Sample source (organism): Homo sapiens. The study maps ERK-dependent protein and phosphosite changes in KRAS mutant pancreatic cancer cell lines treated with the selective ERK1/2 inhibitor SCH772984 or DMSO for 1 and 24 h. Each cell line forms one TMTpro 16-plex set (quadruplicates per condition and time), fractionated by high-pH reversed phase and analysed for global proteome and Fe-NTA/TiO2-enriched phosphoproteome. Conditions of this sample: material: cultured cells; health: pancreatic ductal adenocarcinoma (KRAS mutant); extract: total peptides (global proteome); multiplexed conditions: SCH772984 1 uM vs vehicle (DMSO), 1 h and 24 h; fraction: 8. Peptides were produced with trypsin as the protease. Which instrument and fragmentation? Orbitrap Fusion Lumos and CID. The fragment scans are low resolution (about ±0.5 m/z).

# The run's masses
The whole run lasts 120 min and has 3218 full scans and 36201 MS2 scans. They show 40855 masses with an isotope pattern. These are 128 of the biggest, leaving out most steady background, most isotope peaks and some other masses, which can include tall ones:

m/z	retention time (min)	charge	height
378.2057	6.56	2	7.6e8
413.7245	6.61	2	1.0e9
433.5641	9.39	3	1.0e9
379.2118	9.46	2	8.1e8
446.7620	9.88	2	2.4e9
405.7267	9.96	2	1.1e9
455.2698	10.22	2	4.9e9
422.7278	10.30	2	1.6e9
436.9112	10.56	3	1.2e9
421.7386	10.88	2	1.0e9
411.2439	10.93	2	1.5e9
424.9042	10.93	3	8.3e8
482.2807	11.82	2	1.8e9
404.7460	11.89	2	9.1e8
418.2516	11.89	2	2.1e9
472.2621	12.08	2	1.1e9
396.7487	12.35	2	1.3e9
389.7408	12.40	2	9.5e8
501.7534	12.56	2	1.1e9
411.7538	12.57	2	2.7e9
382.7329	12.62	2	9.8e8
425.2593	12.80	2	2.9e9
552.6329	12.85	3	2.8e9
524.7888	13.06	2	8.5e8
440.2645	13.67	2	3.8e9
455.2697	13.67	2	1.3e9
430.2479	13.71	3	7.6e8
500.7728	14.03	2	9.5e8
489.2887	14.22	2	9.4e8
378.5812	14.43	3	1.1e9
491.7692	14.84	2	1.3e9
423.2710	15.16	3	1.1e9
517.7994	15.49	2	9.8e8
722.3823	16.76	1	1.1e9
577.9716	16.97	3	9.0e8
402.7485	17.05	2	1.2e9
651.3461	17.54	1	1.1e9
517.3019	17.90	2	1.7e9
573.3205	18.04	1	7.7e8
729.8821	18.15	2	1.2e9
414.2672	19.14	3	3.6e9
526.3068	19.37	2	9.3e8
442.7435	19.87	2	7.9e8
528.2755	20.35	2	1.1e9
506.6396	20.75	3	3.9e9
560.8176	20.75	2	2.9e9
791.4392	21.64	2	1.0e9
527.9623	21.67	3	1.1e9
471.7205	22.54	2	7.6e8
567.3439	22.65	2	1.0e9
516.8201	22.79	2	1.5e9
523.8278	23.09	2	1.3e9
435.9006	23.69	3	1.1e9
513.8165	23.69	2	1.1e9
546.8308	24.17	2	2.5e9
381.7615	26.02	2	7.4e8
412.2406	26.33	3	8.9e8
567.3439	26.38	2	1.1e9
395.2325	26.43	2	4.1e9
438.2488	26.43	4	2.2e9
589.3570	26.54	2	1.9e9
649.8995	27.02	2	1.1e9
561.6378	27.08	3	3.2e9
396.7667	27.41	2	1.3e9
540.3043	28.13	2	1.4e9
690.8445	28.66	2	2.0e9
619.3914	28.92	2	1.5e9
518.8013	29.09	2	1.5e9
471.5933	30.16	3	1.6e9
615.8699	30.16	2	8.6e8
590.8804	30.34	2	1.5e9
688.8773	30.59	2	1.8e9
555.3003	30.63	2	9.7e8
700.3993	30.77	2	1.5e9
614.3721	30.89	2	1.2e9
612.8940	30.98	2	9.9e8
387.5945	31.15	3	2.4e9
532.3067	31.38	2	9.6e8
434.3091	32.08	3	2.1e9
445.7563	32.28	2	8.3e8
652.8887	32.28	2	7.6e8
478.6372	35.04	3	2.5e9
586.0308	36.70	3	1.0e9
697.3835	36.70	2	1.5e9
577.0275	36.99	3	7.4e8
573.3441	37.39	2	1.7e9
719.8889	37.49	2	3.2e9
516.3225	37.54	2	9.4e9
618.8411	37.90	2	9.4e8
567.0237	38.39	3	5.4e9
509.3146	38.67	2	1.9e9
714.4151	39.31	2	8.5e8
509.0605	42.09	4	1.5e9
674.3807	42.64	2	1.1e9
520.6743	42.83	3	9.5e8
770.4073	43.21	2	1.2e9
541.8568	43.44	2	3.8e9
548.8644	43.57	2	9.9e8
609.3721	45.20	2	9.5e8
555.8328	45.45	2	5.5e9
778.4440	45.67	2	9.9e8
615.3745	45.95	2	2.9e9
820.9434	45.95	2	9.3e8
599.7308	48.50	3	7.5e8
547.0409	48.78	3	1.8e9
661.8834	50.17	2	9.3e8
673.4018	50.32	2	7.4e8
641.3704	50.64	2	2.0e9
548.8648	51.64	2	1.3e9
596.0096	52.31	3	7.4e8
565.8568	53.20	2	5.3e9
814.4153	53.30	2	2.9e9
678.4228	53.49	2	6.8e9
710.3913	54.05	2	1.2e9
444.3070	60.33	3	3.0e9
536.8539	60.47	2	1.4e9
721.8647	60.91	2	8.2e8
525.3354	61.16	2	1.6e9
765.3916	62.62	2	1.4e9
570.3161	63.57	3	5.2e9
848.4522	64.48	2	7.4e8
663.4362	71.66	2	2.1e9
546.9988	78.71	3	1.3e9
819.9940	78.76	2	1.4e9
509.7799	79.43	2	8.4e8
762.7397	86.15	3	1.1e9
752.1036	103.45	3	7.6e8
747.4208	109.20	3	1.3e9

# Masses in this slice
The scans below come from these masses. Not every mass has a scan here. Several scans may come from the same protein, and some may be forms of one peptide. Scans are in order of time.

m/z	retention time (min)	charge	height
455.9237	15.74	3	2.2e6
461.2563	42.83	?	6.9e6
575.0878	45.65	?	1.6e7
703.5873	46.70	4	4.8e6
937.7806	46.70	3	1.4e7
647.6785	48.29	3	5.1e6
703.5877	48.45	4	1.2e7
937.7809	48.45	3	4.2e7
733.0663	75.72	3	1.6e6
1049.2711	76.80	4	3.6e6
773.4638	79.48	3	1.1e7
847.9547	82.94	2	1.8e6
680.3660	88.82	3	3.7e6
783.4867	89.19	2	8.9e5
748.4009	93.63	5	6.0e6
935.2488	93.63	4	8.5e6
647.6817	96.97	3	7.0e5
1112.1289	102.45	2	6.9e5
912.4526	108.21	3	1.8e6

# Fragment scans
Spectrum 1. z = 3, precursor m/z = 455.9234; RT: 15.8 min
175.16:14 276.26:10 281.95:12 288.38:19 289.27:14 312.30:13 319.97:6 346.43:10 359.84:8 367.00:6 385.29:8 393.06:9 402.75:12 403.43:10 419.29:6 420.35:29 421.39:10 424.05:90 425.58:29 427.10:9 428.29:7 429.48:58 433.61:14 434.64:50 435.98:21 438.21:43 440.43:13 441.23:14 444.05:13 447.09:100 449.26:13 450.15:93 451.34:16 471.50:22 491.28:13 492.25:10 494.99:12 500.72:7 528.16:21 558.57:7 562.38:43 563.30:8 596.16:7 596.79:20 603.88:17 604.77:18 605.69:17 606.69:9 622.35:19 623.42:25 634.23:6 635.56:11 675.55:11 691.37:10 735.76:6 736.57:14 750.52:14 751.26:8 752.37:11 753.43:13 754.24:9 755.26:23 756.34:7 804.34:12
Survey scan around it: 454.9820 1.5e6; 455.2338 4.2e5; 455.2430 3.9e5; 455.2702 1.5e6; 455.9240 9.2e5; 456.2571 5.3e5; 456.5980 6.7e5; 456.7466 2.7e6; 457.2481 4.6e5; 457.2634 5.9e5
ID: (+304.21)-EQIEHLHR
Probability correct: 99%
Ions assigned: 175.16 (y1), 312.30 (y2), 346.43 (y5²⁺), 402.75 (y6²⁺ or b4²⁺), 425.58 (y3), 434.64 (b1), 450.15 (precursor-H2O³⁺), 471.50 (b5²⁺), 528.16 (b6²⁺), 562.38 (y4 or b2), 596.79 (b7²⁺), 675.55 (b3), 691.37 (y5)

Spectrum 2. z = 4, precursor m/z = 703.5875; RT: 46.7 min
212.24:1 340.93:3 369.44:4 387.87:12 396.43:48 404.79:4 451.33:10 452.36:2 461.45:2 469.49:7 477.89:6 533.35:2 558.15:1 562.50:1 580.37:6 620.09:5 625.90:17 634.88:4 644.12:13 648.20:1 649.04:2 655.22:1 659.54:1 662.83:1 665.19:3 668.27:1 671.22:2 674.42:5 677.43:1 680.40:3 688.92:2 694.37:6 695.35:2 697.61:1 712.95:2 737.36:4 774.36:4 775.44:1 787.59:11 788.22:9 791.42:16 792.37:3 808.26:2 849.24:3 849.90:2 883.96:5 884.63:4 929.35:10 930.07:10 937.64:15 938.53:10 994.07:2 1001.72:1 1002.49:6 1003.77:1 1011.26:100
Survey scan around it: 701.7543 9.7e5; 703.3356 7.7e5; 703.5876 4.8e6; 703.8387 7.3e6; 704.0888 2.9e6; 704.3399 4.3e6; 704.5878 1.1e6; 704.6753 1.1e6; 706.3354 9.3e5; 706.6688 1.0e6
ID: (+304.21)-NNFGAEPPHQN(+0.98)GEC(+57.02)YPNEK(+304.21)
Probability correct: 95%
Ions assigned: 396.43 (y4²⁺), 451.33 (y1), 452.36 (y1 M+1), 477.89 (y5²⁺), 580.37 (y2), 625.90 (b9-H2O²⁺ or y13³⁺), 634.88 (b9²⁺), 680.40 (b3), 694.37 (y3), 695.35 (y3 M+1), 737.36 (b4), 774.36 (y4-NH3), 775.44 (y4-NH3 M+1), 791.42 (y4), 792.37 (y4 M+1), 1011.26 (b15²⁺)

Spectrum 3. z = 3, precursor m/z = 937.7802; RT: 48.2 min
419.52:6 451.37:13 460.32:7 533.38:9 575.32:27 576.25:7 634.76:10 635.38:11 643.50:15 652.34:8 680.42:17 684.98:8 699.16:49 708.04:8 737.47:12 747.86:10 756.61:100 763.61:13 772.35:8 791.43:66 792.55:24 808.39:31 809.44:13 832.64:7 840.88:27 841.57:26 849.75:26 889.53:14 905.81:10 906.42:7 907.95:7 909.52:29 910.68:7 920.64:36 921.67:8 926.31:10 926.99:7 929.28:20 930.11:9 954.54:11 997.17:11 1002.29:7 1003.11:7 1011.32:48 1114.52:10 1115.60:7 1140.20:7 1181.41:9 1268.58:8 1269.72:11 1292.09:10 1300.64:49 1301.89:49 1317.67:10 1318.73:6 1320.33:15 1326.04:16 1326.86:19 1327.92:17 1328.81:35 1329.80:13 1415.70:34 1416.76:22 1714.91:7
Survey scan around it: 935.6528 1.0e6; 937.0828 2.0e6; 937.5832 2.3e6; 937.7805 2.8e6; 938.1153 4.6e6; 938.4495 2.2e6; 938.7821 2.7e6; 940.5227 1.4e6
The same neutral mass as scan 2, in a different charge state. Shared peaks include that scan's b3, b4, b9²⁺, b15²⁺, y1 and y4.
ID: (+304.21)-NNFGAEPPHQN(+0.98)GEC(+57.02)YPNEK(+304.21)
Probability correct: 98%
Ions assigned: 451.37 (y1), 533.38 (b2), 634.76 (b9²⁺), 652.34 (a3), 680.42 (b3), 699.16 (b10²⁺), 737.47 (b4), 747.86 (b11-NH3²⁺ or b11-H2O²⁺), 756.61 (b11²⁺), 763.61 (y10-H2O²⁺), 772.35 (y10²⁺), 791.43 (y4), 792.55 (y4 M+1), 808.39 (b5), 809.44 (b5 M+1), 849.75 (b13²⁺), 889.53 (y12²⁺), 909.52 (a6), 920.64 (b14-H2O²⁺), 954.54 (y5), 1011.32 (b15²⁺), 1114.52 (y6 or b8-NH3), 1140.20 (y17²⁺), 1181.41 (b18²⁺), 1268.58 (b9), 1300.64 (y8), 1415.70 (y9), 1416.76 (y9 M+1)

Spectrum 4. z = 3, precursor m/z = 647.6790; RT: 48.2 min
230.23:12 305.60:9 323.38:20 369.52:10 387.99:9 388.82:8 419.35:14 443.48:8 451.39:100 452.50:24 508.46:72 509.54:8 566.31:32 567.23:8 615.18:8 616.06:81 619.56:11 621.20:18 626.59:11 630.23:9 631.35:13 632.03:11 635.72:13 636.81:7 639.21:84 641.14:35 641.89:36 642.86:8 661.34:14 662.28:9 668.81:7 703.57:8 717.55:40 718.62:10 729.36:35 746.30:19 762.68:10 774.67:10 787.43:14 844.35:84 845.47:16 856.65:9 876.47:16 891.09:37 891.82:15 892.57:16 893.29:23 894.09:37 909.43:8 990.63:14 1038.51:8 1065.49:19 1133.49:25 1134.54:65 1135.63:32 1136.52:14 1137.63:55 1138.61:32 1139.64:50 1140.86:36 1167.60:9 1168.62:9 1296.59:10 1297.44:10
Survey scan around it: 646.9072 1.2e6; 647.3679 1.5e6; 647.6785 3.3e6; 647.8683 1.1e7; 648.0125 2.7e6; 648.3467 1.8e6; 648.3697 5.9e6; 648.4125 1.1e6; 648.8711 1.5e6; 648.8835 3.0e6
ID: (+304.21)-QLDTFEEEHGK(+304.21)
Probability correct: 99%
Ions assigned: 323.38 (y3²⁺), 387.99 (y4²⁺ or y7-H2O³⁺), 443.48 (y5-H2O²⁺), 451.39 (y1), 508.46 (y2), 509.54 (y2 M+1), 632.03 (y8-H2O²⁺), 641.14 (y8²⁺), 641.89 (precursor-H2O³⁺), 661.34 (b3), 717.55 (b9²⁺), 774.67 (y4), 909.43 (b5), 1038.51 (b6), 1167.60 (b7), 1296.59 (b8)

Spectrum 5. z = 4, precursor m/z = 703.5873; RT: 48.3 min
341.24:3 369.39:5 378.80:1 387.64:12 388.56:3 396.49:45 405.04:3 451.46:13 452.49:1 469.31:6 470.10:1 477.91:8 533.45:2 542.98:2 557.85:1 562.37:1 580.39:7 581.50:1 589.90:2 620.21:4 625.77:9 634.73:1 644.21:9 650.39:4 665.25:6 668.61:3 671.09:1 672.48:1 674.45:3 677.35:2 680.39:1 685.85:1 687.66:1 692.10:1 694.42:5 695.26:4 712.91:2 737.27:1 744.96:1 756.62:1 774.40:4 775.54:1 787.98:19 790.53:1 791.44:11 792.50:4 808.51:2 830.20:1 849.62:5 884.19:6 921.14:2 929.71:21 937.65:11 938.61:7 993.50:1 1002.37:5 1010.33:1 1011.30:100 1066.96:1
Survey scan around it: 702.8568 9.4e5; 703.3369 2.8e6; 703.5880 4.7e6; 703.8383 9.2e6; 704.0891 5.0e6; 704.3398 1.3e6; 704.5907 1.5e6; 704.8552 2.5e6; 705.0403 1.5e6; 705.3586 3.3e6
The same precursor as scan 2, but 2 min later. Shared peaks include that scan's b15²⁺, y1, y2, y3, y4, y4²⁺ and y5²⁺.
ID: (+304.21)-NNFGAEPPHQN(+0.98)GEC(+57.02)YPNEK(+304.21)
Probability correct: 90%
Ions assigned: 396.49 (y4²⁺), 451.46 (y1), 452.49 (y1 M+1), 477.91 (y5²⁺), 533.45 (b2), 580.39 (y2), 581.50 (y2 M+1), 625.77 (y13³⁺ or b9-H2O²⁺), 694.42 (y3), 774.40 (y4-NH3), 775.54 (y4-NH3 M+1), 791.44 (y4), 792.50 (y4 M+1), 849.62 (b13²⁺), 929.71 (b14²⁺), 1011.30 (b15²⁺)

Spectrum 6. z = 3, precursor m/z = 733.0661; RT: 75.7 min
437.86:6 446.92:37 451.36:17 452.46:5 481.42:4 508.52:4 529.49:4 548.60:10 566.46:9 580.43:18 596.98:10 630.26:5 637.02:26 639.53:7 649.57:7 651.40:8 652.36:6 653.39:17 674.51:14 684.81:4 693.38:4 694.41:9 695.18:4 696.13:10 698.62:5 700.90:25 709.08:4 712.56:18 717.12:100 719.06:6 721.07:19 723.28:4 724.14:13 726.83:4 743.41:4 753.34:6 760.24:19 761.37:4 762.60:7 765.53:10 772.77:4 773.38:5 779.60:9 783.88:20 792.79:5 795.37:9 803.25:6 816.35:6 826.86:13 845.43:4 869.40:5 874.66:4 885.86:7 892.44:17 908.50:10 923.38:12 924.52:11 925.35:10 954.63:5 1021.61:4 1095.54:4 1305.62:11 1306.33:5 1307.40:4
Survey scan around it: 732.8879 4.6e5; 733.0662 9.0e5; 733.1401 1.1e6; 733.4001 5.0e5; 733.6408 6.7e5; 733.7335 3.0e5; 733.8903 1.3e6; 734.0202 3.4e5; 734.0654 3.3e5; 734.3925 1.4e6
ID: (+304.21)-M(+15.99)VMIQDGPLPTGADK(+304.21)
Probability correct: 70%
Competing matches: (+304.21)-MVM(+15.99)IQDGPLPTGADK(+304.21) (30%)
Localization is not certain.
Ions assigned, taking the likeliest candidate: 446.92 (y6²⁺), 451.36 (y1), 452.46 (y1 M+1), 548.60 (b7²⁺), 580.43 (y9²⁺), 596.98 (b8²⁺), 653.39 (b9²⁺), 694.41 (y4), 743.41 (b11-H2O²⁺), 795.37 (y5 or b4), 816.35 (b13²⁺), 892.44 (y6), 923.38 (b5), 1095.54 (b7), 1305.62 (b9)

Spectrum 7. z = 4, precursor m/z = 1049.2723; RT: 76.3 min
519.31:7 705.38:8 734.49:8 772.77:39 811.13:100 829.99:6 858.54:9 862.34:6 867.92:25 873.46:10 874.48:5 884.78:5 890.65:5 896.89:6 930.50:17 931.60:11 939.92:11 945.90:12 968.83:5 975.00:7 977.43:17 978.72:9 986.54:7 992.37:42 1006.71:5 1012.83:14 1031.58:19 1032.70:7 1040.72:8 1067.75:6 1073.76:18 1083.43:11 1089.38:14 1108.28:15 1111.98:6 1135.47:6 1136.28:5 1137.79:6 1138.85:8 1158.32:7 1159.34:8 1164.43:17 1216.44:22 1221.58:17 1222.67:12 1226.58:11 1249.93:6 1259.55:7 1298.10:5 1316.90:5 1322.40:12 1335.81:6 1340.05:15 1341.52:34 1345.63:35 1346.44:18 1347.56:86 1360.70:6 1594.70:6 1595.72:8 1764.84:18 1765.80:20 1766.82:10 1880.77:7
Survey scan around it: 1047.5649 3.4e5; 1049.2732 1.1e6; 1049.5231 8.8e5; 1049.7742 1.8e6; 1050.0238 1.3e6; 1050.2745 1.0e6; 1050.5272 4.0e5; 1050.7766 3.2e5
ID: (+304.21)-DEALEDEDNK(+304.21)K(+304.21)DDGISFSNQTGPAWAGSER
Probability correct: 99%
Ions assigned: 519.31 (y5), 705.38 (y6), 772.77 (b12³⁺), 811.13 (b13³⁺), 862.34 (b5), 873.46 (y8), 874.48 (y8 M+1), 930.50 (y9), 931.60 (y9 M+1), 945.90 (b17³⁺), 977.43 (b6), 1012.83 (b19³⁺), 1031.58 (y10), 1032.70 (y10 M+1), 1108.28 (b22³⁺), 1221.58 (b8), 1222.67 (b8 M+1), 1360.70 (y13), 1594.70 (y15), 1764.84 (y17), 1765.80 (y17 M+1)

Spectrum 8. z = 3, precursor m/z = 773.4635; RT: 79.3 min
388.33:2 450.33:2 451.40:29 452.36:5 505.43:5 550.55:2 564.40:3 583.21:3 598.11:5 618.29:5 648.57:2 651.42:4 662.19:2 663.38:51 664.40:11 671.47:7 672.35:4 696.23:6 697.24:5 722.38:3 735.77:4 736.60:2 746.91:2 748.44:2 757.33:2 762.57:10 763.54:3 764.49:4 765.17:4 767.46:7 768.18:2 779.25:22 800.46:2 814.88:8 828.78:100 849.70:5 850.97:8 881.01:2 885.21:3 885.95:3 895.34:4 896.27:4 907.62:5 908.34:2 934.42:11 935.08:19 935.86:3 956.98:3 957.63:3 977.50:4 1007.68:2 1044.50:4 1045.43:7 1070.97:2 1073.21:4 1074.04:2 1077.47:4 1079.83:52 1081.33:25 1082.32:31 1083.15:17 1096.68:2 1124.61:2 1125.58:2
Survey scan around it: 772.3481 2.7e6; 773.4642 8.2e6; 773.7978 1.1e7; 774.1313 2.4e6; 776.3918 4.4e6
ID: (+304.21)-TVITEEFK(+304.21)VPDK(+304.21)
Probability correct: 99%
Ions assigned: 451.40 (y1), 452.36 (y1 M+1), 505.43 (b2), 663.38 (y3), 664.40 (y3 M+1), 671.47 (y6²⁺), 762.57 (y4), 763.54 (y4 M+1), 779.25 (b8²⁺), 828.78 (b9²⁺), 850.97 (y9²⁺), 907.62 (y10²⁺), 934.42 (b11²⁺), 1124.61 (b7)

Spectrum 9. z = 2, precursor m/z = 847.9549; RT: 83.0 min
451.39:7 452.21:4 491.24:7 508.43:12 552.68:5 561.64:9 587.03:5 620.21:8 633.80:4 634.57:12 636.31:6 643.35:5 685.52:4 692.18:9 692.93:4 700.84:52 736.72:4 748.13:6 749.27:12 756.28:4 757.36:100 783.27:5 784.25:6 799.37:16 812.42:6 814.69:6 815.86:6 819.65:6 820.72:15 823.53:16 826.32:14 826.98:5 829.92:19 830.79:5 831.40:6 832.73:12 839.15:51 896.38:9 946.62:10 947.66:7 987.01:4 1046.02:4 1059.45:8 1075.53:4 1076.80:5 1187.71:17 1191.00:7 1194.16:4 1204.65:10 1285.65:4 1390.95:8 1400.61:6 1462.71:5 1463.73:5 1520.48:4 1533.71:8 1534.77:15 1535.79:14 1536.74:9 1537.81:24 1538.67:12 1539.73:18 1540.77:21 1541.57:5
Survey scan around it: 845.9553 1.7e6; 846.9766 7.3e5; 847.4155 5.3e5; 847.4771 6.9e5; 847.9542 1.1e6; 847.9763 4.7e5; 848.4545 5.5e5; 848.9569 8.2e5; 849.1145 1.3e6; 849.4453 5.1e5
ID: (+304.21)-WEEFYQGK(+304.21)
Probability correct: 99%
Ions assigned: 451.39 (y1), 491.24 (b1), 508.43 (y2), 620.21 (b2), 636.31 (y3), 749.27 (b3), 799.37 (y4), 839.15 (precursor-H2O²⁺), 896.38 (b4), 946.62 (y5), 947.66 (y5 M+1), 1059.45 (b5), 1075.53 (y6), 1187.71 (b6 or y7-NH3), 1204.65 (y7)

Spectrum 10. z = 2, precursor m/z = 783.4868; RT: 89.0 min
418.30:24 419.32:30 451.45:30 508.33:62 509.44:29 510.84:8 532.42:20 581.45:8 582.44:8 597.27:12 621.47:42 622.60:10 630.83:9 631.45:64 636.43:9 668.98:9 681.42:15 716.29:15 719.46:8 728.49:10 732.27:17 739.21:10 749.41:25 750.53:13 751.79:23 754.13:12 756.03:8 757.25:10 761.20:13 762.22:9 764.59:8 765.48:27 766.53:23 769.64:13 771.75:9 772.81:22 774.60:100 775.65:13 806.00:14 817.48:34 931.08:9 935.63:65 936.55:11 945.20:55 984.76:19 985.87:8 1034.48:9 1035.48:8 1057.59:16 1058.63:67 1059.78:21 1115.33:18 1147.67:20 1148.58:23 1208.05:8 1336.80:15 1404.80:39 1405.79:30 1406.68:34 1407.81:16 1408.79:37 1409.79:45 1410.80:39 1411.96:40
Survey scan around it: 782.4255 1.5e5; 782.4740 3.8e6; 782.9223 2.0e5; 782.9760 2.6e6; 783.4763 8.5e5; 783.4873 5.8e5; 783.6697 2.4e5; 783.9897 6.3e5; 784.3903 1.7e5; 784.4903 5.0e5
ID: (+304.21)-NLVWQLGK(+304.21)
Probability correct: 99%
Ions assigned: 419.32 (b1), 451.45 (y1), 508.33 (y2), 532.42 (b2), 621.47 (y3), 622.60 (y3 M+1), 631.45 (b3), 749.41 (y4), 750.53 (y4 M+1), 774.60 (precursor-H2O²⁺), 817.48 (b4), 935.63 (y5), 936.55 (y5 M+1), 1058.63 (b6), 1059.78 (b6 M+1), 1147.67 (y7)

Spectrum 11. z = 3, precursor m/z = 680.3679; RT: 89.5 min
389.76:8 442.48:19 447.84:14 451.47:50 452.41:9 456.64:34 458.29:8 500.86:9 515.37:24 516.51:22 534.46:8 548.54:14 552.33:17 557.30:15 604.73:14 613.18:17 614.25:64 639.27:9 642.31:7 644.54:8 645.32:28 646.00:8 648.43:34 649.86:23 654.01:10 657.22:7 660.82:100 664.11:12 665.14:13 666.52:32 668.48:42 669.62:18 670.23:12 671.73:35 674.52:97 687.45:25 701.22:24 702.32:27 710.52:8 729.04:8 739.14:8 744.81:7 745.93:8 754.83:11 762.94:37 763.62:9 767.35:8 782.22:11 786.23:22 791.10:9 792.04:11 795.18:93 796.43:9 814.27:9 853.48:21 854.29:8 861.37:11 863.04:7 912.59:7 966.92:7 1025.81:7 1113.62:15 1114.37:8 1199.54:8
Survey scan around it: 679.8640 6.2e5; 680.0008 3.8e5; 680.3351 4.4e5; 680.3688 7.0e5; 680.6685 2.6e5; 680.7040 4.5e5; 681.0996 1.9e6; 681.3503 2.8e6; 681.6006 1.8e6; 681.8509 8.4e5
ID: (+304.21)-QYESVSDLFNTK(+304.21)
Probability correct: 90%
Ions assigned: 451.47 (y1), 452.41 (y1 M+1), 534.46 (y2-H2O), 548.54 (b7-H2O²⁺), 552.33 (y2), 557.30 (b7²⁺), 614.25 (b8²⁺ or y8²⁺), 666.52 (y3), 674.52 (precursor-H2O³⁺), 687.45 (b9²⁺), 744.81 (b10²⁺), 795.18 (b11²⁺), 1113.62 (b7)

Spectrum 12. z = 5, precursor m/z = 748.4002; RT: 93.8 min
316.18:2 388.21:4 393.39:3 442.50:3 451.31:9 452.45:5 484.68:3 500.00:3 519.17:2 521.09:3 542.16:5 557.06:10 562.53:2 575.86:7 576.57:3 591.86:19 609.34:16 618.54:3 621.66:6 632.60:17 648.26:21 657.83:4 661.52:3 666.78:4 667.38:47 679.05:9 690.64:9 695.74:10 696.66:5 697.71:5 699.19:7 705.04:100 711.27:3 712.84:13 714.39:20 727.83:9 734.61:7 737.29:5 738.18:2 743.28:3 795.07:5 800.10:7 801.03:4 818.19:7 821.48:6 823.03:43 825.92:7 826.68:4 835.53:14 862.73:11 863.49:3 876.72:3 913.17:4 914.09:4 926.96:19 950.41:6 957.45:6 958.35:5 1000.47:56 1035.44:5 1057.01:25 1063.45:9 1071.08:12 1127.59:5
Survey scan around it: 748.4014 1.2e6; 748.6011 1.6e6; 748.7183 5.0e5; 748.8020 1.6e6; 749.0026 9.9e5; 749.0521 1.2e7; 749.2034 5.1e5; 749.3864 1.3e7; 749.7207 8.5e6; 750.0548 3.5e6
ID: (+304.21)-FPDEDEILEK(+304.21)DEALEDEDNK(+304.21)K(+304.21)
Probability correct: 90%
Ions assigned: 451.31 (y1), 557.06 (y4²⁺), 679.05 (y6²⁺), 835.53 (y9²⁺), 913.17 (b10²⁺)

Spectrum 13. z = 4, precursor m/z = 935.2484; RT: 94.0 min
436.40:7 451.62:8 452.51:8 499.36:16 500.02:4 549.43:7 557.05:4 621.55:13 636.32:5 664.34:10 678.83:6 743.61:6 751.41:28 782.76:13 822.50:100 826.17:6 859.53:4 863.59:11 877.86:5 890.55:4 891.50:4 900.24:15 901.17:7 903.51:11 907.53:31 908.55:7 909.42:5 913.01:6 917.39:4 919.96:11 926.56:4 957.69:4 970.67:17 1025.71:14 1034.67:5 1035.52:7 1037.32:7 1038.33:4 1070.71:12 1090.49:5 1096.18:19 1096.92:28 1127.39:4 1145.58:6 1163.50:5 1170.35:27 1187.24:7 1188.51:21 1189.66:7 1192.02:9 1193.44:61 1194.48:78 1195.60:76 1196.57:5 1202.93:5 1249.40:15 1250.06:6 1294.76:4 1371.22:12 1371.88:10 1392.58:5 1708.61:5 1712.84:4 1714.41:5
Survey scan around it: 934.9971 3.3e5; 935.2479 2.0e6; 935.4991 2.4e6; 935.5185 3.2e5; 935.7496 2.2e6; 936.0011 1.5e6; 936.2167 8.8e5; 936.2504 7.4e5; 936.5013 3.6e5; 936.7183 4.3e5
ID: (+304.21)-FPDEDEILEK(+304.21)DEALEDEDNK(+304.21)K(+304.21)
Probability correct: 99%
Ions assigned: 452.51 (b1), 499.36 (y3²⁺), 549.43 (b2), 557.05 (y4²⁺), 621.55 (y5²⁺), 636.32 (a3), 664.34 (b3), 743.61 (y7²⁺), 782.76 (y12³⁺), 863.59 (y14³⁺), 890.55 (b5-H2O), 900.24 (y10²⁺), 913.01 (b10²⁺), 957.69 (y11²⁺), 970.67 (b11²⁺), 1025.71 (y18³⁺), 1037.32 (b6), 1038.33 (b6 M+1), 1070.71 (b13²⁺), 1127.39 (b14²⁺), 1192.02 (b15²⁺), 1249.40 (b16²⁺), 1294.76 (y14²⁺), 1371.22 (b18²⁺), 1392.58 (b9)

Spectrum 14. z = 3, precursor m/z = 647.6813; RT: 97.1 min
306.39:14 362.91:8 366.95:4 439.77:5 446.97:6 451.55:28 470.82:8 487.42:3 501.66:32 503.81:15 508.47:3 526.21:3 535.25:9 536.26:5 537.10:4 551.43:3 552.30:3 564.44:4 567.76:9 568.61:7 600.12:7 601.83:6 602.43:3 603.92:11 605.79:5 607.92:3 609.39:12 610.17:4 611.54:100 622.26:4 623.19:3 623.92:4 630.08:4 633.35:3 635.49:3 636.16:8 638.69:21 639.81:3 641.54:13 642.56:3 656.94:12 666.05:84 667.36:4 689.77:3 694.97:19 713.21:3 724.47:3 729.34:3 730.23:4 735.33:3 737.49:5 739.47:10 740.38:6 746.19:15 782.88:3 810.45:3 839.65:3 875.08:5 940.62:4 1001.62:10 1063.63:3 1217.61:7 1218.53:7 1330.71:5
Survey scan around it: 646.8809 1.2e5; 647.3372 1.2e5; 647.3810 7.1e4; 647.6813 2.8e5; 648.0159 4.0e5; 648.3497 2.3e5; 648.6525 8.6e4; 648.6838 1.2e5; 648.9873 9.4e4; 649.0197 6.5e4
ID: (+304.21)-TSFVN(+0.98)FTDIC(+57.02)K(+304.21)
Probability correct: 85%
Competing matches: something else (15%)
Ions assigned: 306.39 (y2²⁺), 451.55 (y1), 470.82 (y5²⁺), 501.66 (b6²⁺), 601.83 (y7²⁺), 609.39 (b8²⁺), 611.54 (y2), 656.94 (b9-H2O²⁺), 666.05 (b9²⁺), 724.47 (y3), 739.47 (b4), 740.38 (b4 M+1), 746.19 (b10²⁺), 839.65 (y4), 940.62 (y5), 1001.62 (b6), 1217.61 (b8), 1218.53 (b8 M+1), 1330.71 (b9)

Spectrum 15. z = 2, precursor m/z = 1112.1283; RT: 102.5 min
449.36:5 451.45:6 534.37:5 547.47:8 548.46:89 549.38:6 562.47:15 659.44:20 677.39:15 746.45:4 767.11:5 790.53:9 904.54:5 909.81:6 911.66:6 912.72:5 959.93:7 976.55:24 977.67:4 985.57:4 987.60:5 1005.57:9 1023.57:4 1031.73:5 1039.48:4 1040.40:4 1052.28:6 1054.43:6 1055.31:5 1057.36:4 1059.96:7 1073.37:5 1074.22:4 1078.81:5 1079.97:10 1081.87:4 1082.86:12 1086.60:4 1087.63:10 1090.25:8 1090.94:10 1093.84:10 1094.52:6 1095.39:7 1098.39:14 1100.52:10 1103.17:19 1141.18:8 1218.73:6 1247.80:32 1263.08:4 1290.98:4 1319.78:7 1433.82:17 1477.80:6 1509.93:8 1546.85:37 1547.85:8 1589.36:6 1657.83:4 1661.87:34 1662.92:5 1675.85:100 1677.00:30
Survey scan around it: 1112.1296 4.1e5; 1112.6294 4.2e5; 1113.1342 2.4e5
ID: (+304.21)-GSLPSGTTIEWLEPK(+304.21)
Probability correct: 99%
Ions assigned: 449.36 (b2), 451.45 (y1), 534.37 (a3), 548.46 (y2), 549.38 (y2 M+1), 562.47 (b3), 659.44 (b4), 677.39 (y3), 746.45 (b5), 790.53 (y4), 904.54 (b7), 976.55 (y5), 987.60 (b8-H2O), 1005.57 (b8), 1087.63 (y6-H2O), 1100.52 (b9-H2O), 1103.17 (precursor-H2O²⁺), 1218.73 (y7), 1247.80 (b10), 1319.78 (y8), 1433.82 (b11), 1477.80 (y10), 1546.85 (b12), 1657.83 (b13-H2O), 1661.87 (y12), 1662.92 (y12 M+1), 1675.85 (b13), 1677.00 (b13 M+1)

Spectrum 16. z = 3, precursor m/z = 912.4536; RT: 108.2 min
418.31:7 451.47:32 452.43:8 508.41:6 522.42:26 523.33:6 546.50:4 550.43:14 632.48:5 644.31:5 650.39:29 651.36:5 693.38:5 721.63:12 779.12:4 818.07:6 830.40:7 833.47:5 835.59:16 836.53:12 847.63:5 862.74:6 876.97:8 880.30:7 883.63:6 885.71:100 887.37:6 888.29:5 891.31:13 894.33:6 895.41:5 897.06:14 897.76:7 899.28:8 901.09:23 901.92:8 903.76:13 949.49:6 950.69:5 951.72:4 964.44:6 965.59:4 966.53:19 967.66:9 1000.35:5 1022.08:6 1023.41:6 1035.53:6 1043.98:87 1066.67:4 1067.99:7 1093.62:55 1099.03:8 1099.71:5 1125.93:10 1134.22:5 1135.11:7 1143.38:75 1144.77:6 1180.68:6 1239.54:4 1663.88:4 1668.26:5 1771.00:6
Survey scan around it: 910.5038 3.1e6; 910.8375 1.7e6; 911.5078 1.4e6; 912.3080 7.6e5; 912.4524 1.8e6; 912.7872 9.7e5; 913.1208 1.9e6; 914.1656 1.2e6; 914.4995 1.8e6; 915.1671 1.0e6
ID: (+304.21)-SVNEVM(+15.99)EWM(+15.99)NNVMNAQAK(+304.21)
Probability correct: 65%
Competing matches: (+304.21)-SVNEVMEW(+15.99)M(+15.99)NNVMNAQAK(+304.21) (15%); (+304.21)-SVNEVMEWM(+15.99)NNVM(+15.99)NAQAK(+304.21) (10%)
Localization is not certain.
Ions assigned, taking the likeliest candidate: 418.31 (y5²⁺), 451.47 (y1), 452.43 (y1 M+1), 522.42 (y2), 523.33 (y2 M+1), 632.48 (y3-H2O), 650.39 (y3), 651.36 (y3 M+1), 721.63 (y4), 779.12 (b10²⁺), 833.47 (b5), 835.59 (y5), 885.71 (b12²⁺), 949.49 (y6-NH3), 966.53 (y6), 967.66 (y6 M+1), 1134.22 (b17-H2O²⁺), 1143.38 (b17²⁺)

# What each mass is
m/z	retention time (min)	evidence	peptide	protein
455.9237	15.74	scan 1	(+304.21)-EQIEHLHR	SYNE2
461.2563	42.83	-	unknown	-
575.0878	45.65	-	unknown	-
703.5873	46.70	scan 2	(+304.21)-NNFGAEPPHQN(+0.98)GEC(+57.02)YPNEK(+304.21)	HSPH1
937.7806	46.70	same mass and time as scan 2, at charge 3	(+304.21)-NNFGAEPPHQN(+0.98)GEC(+57.02)YPNEK(+304.21)	HSPH1
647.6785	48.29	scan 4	(+304.21)-QLDTFEEEHGK(+304.21)	SYNE2
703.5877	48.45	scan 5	(+304.21)-NNFGAEPPHQN(+0.98)GEC(+57.02)YPNEK(+304.21)	HSPH1
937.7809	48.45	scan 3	(+304.21)-NNFGAEPPHQN(+0.98)GEC(+57.02)YPNEK(+304.21)	HSPH1
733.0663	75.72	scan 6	(+304.21)-M(+15.99)VMIQDGPLPTGADK(+304.21) (site uncertain)	FUBP3
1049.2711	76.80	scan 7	(+304.21)-DEALEDEDNK(+304.21)K(+304.21)DDGISFSNQTGPAWAGSER	EIF2S2
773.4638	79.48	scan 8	(+304.21)-TVITEEFK(+304.21)VPDK(+304.21)	FUBP3
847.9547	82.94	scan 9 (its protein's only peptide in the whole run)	(+304.21)-WEEFYQGK(+304.21)	BAZ2A (rests on one peptide)
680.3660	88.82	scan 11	(+304.21)-QYESVSDLFNTK(+304.21)	SYNE2
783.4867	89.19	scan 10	(+304.21)-NLVWQLGK(+304.21)	HSPH1
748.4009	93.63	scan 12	(+304.21)-FPDEDEILEK(+304.21)DEALEDEDNK(+304.21)K(+304.21)	EIF2S2
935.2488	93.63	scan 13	(+304.21)-FPDEDEILEK(+304.21)DEALEDEDNK(+304.21)K(+304.21)	EIF2S2
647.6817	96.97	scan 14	(+304.21)-TSFVN(+0.98)FTDIC(+57.02)K(+304.21)	EIF2S2
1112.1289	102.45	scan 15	(+304.21)-GSLPSGTTIEWLEPK(+304.21)	OSBPL11
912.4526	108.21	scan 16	(+304.21)-SVNEVM(+15.99)EWM(+15.99)NNVMNAQAK(+304.21) (site uncertain)	HSPH1

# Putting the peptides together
- Scans 1, 4 and 11: 3 peptides of Nesprin-2 (SYNE2, Q8WXH0). These scans cover residues 1817-1828, 3037-3047 and 5889-5896 of its 6885 residues.
- Scans 2, 3, 5, 10 and 16: 3 peptides of Heat shock protein 105 kDa (HSPH1, Q92598). These scans cover residues 601-608, 754-771 and 832-850 of its 858 residues.
- Scans 6 and 8: 2 peptides of Far upstream element-binding protein 3 (FUBP3, Q96I24). These scans cover residues 76-87 and 196-210 of its 572 residues.
- Scans 7, 12, 13 and 14: 3 peptides of Eukaryotic translation initiation factor 2 subunit 2 (EIF2S2, P20042). These scans cover residues 133-172 and 217-227 of its 333 residues.